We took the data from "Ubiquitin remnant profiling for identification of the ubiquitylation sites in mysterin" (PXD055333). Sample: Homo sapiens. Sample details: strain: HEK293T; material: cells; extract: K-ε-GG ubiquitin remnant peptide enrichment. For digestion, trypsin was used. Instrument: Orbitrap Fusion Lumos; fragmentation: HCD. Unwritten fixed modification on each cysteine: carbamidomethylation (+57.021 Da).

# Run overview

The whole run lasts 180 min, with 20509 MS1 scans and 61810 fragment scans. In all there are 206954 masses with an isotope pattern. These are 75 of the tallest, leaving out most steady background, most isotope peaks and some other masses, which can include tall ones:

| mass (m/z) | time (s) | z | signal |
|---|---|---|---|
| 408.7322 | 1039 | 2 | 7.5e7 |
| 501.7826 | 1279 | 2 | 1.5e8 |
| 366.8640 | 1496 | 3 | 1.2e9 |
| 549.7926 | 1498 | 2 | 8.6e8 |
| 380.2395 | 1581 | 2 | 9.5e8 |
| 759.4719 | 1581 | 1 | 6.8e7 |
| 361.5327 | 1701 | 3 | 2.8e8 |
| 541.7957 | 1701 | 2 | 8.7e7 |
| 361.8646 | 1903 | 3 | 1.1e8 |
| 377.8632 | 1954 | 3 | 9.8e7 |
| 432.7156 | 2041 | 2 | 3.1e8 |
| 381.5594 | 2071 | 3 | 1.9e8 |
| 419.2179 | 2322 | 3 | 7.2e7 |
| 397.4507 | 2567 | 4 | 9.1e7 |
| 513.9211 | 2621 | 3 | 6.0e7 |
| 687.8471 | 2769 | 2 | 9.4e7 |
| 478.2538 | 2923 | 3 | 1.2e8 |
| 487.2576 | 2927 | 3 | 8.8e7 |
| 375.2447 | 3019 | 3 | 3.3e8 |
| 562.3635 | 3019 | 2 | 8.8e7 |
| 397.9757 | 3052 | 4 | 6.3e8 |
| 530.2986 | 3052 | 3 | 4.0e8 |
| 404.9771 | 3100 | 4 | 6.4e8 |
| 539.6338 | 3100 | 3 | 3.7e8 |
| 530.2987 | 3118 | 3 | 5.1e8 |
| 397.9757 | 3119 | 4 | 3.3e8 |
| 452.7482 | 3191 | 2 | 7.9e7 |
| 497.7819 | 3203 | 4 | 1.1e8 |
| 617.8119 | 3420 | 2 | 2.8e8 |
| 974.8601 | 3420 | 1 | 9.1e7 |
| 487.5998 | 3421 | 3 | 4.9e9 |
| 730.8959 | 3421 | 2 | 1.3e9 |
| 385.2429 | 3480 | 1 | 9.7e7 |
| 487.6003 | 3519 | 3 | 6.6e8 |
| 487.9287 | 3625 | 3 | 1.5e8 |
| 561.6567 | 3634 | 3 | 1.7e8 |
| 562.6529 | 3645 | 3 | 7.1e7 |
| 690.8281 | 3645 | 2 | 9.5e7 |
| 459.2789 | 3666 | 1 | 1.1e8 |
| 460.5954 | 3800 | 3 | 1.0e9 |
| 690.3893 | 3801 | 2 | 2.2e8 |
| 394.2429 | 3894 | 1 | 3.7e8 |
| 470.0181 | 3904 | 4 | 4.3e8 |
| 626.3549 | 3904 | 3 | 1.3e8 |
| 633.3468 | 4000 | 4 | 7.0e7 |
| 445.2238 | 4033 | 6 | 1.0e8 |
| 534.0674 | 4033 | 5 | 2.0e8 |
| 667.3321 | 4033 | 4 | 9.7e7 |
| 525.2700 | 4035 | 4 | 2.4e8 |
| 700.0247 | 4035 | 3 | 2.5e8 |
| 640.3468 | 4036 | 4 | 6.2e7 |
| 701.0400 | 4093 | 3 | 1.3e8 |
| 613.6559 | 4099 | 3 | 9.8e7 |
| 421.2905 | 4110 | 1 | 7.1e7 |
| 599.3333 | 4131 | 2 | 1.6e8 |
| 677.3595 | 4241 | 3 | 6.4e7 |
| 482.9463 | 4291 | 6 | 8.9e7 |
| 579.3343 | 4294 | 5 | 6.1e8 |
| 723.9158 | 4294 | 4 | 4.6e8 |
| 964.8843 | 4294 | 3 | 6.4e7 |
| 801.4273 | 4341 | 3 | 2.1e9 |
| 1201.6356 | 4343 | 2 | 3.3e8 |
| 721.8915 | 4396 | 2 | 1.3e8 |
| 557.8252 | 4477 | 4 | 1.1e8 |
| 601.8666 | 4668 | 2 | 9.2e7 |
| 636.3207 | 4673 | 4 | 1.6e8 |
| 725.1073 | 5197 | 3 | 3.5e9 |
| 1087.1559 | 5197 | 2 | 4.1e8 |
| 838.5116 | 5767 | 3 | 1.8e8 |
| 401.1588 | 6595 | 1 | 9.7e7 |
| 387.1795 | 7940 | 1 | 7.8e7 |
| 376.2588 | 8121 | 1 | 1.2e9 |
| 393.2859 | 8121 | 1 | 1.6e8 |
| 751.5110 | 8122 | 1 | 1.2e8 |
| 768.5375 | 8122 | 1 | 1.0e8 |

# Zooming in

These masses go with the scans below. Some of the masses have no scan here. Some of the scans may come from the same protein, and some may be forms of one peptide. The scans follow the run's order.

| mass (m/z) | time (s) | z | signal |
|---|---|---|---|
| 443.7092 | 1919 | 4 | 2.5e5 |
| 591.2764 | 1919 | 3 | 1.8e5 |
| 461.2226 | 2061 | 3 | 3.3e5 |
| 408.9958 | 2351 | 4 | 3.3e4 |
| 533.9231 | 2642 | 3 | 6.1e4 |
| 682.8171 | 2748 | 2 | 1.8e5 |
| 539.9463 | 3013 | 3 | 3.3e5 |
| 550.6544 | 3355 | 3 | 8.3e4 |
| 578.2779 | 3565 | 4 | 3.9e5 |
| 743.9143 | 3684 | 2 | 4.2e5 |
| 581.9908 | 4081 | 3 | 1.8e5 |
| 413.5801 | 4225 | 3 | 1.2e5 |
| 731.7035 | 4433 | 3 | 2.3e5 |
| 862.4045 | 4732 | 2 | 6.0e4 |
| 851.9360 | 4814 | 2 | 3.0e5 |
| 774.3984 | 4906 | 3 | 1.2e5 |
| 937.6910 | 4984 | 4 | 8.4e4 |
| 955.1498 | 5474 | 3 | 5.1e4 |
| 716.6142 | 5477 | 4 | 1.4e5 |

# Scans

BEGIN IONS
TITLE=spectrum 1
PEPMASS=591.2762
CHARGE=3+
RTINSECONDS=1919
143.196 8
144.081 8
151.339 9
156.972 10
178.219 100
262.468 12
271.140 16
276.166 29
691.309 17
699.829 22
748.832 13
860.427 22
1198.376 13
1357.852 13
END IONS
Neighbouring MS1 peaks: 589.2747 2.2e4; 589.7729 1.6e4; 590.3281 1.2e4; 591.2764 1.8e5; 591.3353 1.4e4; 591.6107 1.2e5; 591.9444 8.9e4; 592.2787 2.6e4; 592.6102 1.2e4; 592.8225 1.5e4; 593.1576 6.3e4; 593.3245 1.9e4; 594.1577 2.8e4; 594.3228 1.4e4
Identified fragments:
* 276.166 = y2
* 860.427 = y8
* 699.829 = y13++
* 691.309 = b12++
* 748.832 = b13++
Top candidate: MK(gg)AENSHNAGQVDTR
Confidence: highly likely
Protein: Ankyrin repeat and KH domain-containing protein 1 (ANKHD1, Q8IWZ3)

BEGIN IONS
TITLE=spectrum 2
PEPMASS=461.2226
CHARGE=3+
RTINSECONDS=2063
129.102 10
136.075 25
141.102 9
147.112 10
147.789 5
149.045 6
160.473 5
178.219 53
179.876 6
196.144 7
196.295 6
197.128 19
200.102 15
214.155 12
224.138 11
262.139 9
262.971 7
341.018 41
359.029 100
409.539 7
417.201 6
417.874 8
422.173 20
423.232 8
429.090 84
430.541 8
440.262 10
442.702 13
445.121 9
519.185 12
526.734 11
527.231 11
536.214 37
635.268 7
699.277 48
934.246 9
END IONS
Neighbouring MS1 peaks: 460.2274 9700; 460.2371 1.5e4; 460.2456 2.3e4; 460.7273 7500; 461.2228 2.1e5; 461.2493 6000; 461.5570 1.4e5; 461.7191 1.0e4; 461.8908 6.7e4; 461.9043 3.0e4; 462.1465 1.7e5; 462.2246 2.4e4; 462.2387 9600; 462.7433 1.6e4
Identified fragments:
* 147.112 = y1
* 262.139 = y2
* 422.173 = y3
* 536.214 = y4
* 699.277 = y5
* 129.102 = y1-H2O
* 519.185 = y4-NH3
* 526.734 = y7-NH3++
* 224.138 = b2-H2O
* 423.232 = b4-H2O
* 214.155 = a2
* 136.075 = immonium Y
* 527.231 = y7-NH3++ iso1
Top candidate: QLAQK(gg)YNCDK
Confidence: almost certain
Protein: Ubiquitin-ribosomal protein eL40 fusion protein (UBA52, P62987)

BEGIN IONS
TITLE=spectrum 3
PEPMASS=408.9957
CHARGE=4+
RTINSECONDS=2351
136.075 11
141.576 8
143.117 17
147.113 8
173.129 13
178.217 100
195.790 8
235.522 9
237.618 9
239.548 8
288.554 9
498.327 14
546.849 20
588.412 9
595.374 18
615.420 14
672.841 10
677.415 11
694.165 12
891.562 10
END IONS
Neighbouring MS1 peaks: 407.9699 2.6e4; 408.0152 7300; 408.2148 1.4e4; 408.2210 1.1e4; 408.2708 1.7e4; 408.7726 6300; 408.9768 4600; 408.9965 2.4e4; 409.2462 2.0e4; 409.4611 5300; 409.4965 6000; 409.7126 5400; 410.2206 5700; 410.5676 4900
Identified fragments:
* 147.113 = y1
* 498.327 = y8++
* 546.849 = y9++
* 595.374 = y10++
* 143.117 = a2
Top candidate: AVLCPPPVKK(gg)PGKK
Confidence: about even
Competing matches: AVLCPPPVK(gg)KPGKK (less likely); AVLCPPPVKKPGK(gg)K (less likely)
The peaks do not settle the modification site.
Protein: Ras-related C3 botulinum toxin substrate 3 (RAC3, P60763)

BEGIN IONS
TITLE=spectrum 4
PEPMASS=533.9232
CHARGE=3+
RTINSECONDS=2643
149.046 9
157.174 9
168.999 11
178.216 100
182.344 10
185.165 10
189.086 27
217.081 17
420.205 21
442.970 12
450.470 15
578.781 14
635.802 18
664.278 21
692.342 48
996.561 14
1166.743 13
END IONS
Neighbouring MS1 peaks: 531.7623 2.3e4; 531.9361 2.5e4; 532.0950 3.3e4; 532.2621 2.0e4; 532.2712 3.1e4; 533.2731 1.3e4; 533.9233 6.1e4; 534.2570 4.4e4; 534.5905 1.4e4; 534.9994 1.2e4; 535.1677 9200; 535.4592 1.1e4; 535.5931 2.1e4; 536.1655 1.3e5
Identified fragments:
* 420.205 = y4
* 664.278 = y6
* 578.781 = y9++
* 635.802 = y10++
* 692.342 = y11++
* 217.081 = b2
* 189.086 = a2
Top candidate: SELNK(gg)HIEDGMGR
Confidence: highly likely
Protein: Mitofusin-1 (MFN1, Q8IWA4)

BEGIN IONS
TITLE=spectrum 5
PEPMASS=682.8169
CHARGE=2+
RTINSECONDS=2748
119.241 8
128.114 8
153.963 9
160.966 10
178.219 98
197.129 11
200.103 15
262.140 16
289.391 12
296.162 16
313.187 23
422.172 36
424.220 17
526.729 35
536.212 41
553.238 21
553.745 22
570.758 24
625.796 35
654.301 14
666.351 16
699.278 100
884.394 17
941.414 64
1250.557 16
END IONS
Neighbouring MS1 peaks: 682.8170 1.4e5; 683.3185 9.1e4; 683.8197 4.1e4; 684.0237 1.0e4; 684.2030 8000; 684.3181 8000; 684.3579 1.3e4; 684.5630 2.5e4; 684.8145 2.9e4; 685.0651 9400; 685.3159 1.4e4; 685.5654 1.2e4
Relative to scan 2, the neutral mass is about 17.03 Da lighter. Shared peaks include that scan's y2, y3, y4 and y5.
Identified fragments:
* 262.140 = y2
* 422.172 = y3
* 536.212 = y4
* 699.278 = y5
* 941.414 = y6
* 570.758 = y8++
* 296.162 = b3
* 424.220 = b4
* 666.351 = b5
* 526.729 = y7-NH3++
* 197.129 = a2
* 200.103 = int. AQ
* 313.187 = int. LAQ
Top candidate: (pyro)-QLAQK(gg)YNCDK
Confidence: almost certain
Protein: Ubiquitin-ribosomal protein eL40 fusion protein (UBA52, P62987)

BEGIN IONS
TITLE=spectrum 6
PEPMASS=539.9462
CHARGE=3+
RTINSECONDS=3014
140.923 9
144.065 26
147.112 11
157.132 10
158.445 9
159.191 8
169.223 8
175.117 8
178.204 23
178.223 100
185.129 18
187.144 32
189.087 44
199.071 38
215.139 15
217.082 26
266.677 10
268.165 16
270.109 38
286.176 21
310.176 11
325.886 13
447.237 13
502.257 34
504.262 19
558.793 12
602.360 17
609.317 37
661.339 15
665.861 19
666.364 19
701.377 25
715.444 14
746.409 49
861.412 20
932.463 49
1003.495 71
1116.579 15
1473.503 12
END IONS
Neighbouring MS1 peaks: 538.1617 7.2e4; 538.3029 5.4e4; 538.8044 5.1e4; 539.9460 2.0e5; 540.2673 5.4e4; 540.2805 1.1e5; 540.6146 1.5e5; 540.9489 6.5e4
Identified fragments:
* 147.112 = y1
* 310.176 = y2
* 447.237 = y3
* 504.262 = y4
* 746.409 = y5
* 861.412 = y6
* 932.463 = y7
* 1003.495 = y8
* 1116.579 = y9
* 558.793 = y9++
* 609.317 = y10++
* 665.861 = y11++
* 701.377 = y12++
* 217.082 = b2
* 502.257 = b5
* 199.071 = b2-H2O
* 270.109 = b3-H2O
* 189.087 = a2
* 157.132 = int. AL-CO
* 185.129 = int. AL
* 187.144 = int. LT-CO
* 215.139 = int. LT
* 268.165 = int. TAL-H2O
* 286.176 = int. TAL
* 666.364 = y11++ iso1
Top candidate: DTALTIAADK(gg)GHYK
Confidence: almost certain
Protein: Ankyrin repeat and KH domain-containing protein 1 (ANKHD1, Q8IWZ3) (or a close relative)

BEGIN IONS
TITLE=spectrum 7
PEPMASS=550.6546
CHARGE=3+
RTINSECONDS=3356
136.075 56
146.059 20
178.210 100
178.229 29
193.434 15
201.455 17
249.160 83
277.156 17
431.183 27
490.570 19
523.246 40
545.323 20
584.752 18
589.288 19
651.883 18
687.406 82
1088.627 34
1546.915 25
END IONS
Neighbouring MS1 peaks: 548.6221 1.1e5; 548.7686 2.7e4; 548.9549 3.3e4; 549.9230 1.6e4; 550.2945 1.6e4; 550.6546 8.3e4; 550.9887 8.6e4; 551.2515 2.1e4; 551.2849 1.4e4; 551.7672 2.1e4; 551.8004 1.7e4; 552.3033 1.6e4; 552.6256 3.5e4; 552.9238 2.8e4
Identified fragments:
* 1088.627 = y8
* 651.883 = y10++
* 687.406 = y11++
* 277.156 = b2
* 249.160 = a2
* 136.075 = immonium Y
Top candidate: YIATITDKELLK(gg)K
Confidence: about even
Competing matches: YIATITDK(gg)ELLKK (less likely); YIATITDKELLKK(gg) (less likely)
The peaks do not settle the modification site.
Protein: Ankyrin repeat and KH domain-containing protein 1 (ANKHD1, Q8IWZ3)

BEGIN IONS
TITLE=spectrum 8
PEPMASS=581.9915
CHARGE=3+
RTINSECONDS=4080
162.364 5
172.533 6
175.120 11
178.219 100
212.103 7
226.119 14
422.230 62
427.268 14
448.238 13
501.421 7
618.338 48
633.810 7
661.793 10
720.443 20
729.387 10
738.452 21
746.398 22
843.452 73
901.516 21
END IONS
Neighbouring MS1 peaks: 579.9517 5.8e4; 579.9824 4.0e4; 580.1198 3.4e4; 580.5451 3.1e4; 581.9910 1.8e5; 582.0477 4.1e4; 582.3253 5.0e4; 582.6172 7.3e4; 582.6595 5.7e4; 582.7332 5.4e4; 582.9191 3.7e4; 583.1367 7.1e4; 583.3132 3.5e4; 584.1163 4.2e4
Identified fragments:
* 175.120 = y1
* 448.238 = y4
* 618.338 = y6
* 746.398 = y7
* 843.452 = y8
* 422.230 = y8++
* 427.268 = b3
* 738.452 = b6
* 901.516 = b7
* 720.443 = b6-H2O
* 226.119 = int. PQ
Top candidate: K(gg)LAPITYPQGLAMAR
Confidence: almost certain
Protein: Ras-related C3 botulinum toxin substrate 3 (RAC3, P60763)

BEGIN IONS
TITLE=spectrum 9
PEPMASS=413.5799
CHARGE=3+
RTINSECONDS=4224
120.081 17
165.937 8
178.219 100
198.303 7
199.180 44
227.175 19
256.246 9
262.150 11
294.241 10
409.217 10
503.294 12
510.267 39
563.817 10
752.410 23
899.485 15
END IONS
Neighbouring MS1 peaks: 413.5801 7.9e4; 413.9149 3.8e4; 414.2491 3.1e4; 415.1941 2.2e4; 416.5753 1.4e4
Identified fragments:
* 262.150 = y2
* 409.217 = y3
* 510.267 = y4
* 752.410 = y5
* 899.485 = y6
* 227.175 = b2
* 199.180 = a2
* 503.294 = int. LFK(gg)
* 120.081 = immonium F
Top candidate: LLLFK(gg)TFSR
Confidence: almost certain
Protein: Heterogeneous nuclear ribonucleoprotein U-like protein 2 (HNRNPUL2, Q1KMD3)

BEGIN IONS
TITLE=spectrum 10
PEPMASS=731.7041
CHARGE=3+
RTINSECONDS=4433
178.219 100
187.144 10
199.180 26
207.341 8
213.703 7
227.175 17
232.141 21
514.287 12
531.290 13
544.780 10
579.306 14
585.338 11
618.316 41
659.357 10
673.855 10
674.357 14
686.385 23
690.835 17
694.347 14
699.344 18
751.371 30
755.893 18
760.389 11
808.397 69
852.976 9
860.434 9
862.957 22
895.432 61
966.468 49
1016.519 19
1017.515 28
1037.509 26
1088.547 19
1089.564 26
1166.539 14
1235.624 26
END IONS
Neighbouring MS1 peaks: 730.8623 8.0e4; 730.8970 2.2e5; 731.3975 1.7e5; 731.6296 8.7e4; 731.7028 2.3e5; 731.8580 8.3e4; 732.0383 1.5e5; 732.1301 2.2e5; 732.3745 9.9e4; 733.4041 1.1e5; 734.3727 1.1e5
Identified fragments:
* 232.141 = y2
* 531.290 = y5
* 694.347 = y6
* 751.371 = y7
* 808.397 = y8
* 895.432 = y9
* 966.468 = y10
* 1037.509 = y11
* 1166.539 = y12
* 585.338 = b5
* 686.385 = b6
* 514.287 = b9++
Top candidate: AK(gg)TGLTPLMEAASGGYAEVGR
Confidence: almost certain
Protein: Ankyrin repeat and KH domain-containing protein 1 (ANKHD1, Q8IWZ3) (or a close relative)

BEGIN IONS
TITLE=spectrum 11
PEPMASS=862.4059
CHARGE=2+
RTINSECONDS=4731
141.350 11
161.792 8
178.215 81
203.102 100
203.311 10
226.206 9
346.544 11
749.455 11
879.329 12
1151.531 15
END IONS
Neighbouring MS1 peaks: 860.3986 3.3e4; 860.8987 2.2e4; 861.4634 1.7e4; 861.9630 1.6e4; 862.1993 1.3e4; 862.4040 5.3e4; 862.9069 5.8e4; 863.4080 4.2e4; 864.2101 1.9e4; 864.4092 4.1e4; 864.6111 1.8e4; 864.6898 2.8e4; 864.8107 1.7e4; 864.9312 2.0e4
Identified fragments:
* 203.102 = y2
* 1151.531 = b8
Top candidate: EMCK(gg)EFLVLGEAPS
Confidence: about even
Protein: NCK-interacting protein with SH3 domain (NCKIPSD, Q9NZQ3), if the peptide is right

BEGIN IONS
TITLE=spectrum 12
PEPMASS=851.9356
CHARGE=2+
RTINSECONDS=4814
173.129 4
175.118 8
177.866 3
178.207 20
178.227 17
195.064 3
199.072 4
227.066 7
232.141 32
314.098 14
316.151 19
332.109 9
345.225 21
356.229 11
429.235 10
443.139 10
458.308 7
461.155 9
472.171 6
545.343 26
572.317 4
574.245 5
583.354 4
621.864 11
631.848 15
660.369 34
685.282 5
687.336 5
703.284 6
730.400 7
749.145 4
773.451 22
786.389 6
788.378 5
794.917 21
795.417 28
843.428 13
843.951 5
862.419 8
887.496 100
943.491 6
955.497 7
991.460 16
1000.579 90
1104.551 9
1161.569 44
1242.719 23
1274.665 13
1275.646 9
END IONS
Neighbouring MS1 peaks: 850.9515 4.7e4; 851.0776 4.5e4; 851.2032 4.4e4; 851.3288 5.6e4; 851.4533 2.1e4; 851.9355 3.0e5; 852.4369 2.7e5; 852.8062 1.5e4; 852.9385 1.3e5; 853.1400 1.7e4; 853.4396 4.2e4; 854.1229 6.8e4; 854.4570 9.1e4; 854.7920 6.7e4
Identified fragments:
* 175.118 = y1
* 232.141 = y2
* 345.225 = y3
* 458.308 = y4
* 545.343 = y5
* 660.369 = y6
* 773.451 = y7
* 887.496 = y8
* 1000.579 = y9
* 1242.719 = y10
* 621.864 = y10++
* 332.109 = b3
* 461.155 = b4
* 703.284 = b5
* 227.066 = b2-H2O
* 314.098 = b3-H2O
* 443.139 = b4-H2O
* 685.282 = b5-H2O
* 843.428 = p-NH3++
* 316.151 = int. LDS
* 356.229 = int. K(gg)L
* 429.235 = int. LDSI
* 574.245 = int. DSEK(gg)
* 583.354 = int. K(gg)LNL
Top candidate: (ac)-SDSEK(gg)LNLDSIIGR
Confidence: almost certain
Protein: Serine/threonine-protein phosphatase PP1-alpha catalytic subunit (PPP1CA, P62136)

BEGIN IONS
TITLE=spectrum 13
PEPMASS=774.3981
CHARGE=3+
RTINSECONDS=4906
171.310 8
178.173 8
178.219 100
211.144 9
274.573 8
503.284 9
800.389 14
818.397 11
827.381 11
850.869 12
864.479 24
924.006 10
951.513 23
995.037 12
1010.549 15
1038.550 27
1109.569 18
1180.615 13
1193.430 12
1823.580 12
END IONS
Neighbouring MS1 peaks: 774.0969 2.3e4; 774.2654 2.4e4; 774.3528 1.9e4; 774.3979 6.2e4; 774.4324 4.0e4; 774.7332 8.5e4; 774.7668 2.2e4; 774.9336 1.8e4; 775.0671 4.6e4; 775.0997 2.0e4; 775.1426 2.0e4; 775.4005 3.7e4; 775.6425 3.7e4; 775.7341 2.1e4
Identified fragments:
* 864.479 = y8
* 951.513 = y9
* 1038.550 = y10
* 1109.569 = y11
* 1180.615 = y12
* 800.389 = b7
Top candidate: GNK(gg)GDITPLMAASSGGYLDIVK
Confidence: highly likely
Protein: Ankyrin repeat and KH domain-containing protein 1 (ANKHD1, Q8IWZ3)

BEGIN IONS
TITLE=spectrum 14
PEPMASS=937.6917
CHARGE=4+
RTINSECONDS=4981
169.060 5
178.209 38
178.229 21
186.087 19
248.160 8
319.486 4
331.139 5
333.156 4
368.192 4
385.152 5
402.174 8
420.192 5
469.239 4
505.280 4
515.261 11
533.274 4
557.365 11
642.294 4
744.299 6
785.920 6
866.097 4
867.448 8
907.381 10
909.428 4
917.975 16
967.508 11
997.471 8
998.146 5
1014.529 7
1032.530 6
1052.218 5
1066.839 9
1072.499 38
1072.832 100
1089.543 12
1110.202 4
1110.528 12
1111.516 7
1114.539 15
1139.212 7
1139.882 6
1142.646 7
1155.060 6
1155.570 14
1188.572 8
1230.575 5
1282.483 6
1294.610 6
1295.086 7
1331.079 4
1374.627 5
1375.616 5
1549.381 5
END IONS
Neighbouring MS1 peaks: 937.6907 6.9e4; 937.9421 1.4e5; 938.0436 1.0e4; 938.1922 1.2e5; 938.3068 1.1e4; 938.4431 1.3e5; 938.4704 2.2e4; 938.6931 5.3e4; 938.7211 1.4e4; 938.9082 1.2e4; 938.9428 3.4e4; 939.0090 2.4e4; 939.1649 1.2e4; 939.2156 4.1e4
Identified fragments:
* 248.160 = y2
* 557.365 = y5
* 1014.529 = y9
* 1142.646 = y10
* 505.280 = y13+++
* 785.920 = y14++
* 867.448 = y15++
* 917.975 = y16++
* 967.508 = y17++
* 1089.543 = y19++
* 1155.060 = y20++
* 1072.499 = y26+++
* 1110.202 = y27+++
* 1139.212 = y28+++
* 186.087 = b2
* 333.156 = b3
* 420.192 = b4
* 533.274 = b5
* 169.060 = b2-NH3
* 402.174 = b4-H2O
* 515.261 = b5-H2O
* 469.239 = int. PEK(gg)
* 744.299 = int. PEK(gg)CD
* 1072.832 = y26+++ iso1
* 1110.528 = y27+++ iso1
* 1155.570 = y20++ iso1
Top candidate: ANFSLPEK(gg)CDYMDEVTYGELEKEEAQPIVTK
Confidence: almost certain
Protein: Heterogeneous nuclear ribonucleoprotein U-like protein 2 (HNRNPUL2, Q1KMD3)

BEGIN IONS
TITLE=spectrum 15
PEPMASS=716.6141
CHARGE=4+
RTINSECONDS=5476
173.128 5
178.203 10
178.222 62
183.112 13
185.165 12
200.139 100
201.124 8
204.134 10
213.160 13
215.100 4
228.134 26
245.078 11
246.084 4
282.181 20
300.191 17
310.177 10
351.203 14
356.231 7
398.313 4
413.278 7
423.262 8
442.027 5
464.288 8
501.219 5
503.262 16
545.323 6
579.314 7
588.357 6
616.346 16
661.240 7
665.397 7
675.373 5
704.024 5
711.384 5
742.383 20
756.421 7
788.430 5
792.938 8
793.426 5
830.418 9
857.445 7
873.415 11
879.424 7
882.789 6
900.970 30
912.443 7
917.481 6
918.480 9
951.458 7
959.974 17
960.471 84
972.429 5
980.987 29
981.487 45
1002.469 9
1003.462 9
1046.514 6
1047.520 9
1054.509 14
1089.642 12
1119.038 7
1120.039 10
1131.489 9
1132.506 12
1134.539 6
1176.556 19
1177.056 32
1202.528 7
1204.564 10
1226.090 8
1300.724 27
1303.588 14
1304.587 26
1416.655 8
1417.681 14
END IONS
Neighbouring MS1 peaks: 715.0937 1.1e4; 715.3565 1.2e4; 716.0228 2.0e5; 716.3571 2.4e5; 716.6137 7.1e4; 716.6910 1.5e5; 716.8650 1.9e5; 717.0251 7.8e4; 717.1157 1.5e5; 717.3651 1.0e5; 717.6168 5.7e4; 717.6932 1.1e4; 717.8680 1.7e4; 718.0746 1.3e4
Identified fragments:
* 310.177 = y2
* 423.262 = y3
* 665.397 = y4
* 1089.642 = y8
* 545.323 = y8++
* 1300.724 = y10
* 792.938 = y12++
* 857.445 = y13++
* 900.970 = y14++
* 980.987 = y15++
* 1054.509 = y16++
* 1119.038 = y17++
* 1176.556 = y18++
* 1226.090 = y19++
* 201.124 = b2
* 300.191 = b3
* 413.278 = b4
* 756.421 = b7
* 183.112 = b2-H2O
* 282.181 = b3-H2O
* 173.128 = a2
* 981.487 = y15++ iso1
* 1177.056 = y18++ iso1
Top candidate: LSVLVDEFCSEFHPNPDVLK(gg)IYK
Confidence: almost certain
Protein: Mitofusin-1 (MFN1, Q8IWA4)

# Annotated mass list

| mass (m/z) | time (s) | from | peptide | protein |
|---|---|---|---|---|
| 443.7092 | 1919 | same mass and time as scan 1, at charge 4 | MK(gg)AENSHNAGQVDTR | ANKHD1 |
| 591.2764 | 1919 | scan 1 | MK(gg)AENSHNAGQVDTR | ANKHD1 |
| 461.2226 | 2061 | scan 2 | QLAQK(gg)YNCDK | UBA52 |
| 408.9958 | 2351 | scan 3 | AVLCPPPVKK(gg)PGKK (site uncertain) | RAC3 |
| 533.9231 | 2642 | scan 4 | SELNK(gg)HIEDGMGR | MFN1 |
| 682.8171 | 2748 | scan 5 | (pyro)-QLAQK(gg)YNCDK | UBA52 |
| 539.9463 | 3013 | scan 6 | DTALTIAADK(gg)GHYK | ANKHD1 (or a close relative) |
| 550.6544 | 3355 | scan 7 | YIATITDKELLK(gg)K (site uncertain) | ANKHD1 |
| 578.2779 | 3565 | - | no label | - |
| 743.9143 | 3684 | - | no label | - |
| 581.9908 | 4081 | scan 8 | K(gg)LAPITYPQGLAMAR | RAC3 |
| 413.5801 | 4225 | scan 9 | LLLFK(gg)TFSR | HNRNPUL2 |
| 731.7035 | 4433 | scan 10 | AK(gg)TGLTPLMEAASGGYAEVGR | ANKHD1 (or a close relative) |
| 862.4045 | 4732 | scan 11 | EMCK(gg)EFLVLGEAPS (uncertain) | NCKIPSD, if the peptide is right |
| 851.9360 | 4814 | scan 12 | (ac)-SDSEK(gg)LNLDSIIGR | PPP1CA |
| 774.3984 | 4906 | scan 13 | GNK(gg)GDITPLMAASSGGYLDIVK | ANKHD1 |
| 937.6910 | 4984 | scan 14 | ANFSLPEK(gg)CDYMDEVTYGELEKEEAQPIVTK | HNRNPUL2 |
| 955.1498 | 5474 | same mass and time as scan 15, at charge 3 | LSVLVDEFCSEFHPNPDVLK(gg)IYK | MFN1 |
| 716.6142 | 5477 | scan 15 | LSVLVDEFCSEFHPNPDVLK(gg)IYK | MFN1 |

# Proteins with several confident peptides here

- Scans 1, 6, 7, 10 and 13: 5 peptides of Ankyrin repeat and KH domain-containing protein 1 (ANKHD1, Q8IWZ3). These scans cover residues 193-207, 268-289, 1254-1274, 1293-1306 and 1393-1405 of its 2542 residues. 2 of the peptides could also come from a close relative.
- Scans 3 and 8: 2 peptides of Ras-related C3 botulinum toxin substrate 3 (RAC3, P60763). These scans cover residues 133-147 and 175-188 of its 192 residues.
- Scans 4 and 15: 2 peptides of Mitofusin-1 (MFN1, Q8IWA4). These scans cover residues 420-455 of its 741 residues.
- Scans 9 and 14: 2 peptides of Heterogeneous nuclear ribonucleoprotein U-like protein 2 (HNRNPUL2, Q1KMD3). These scans cover residues 549-557 and 594-624 of its 747 residues.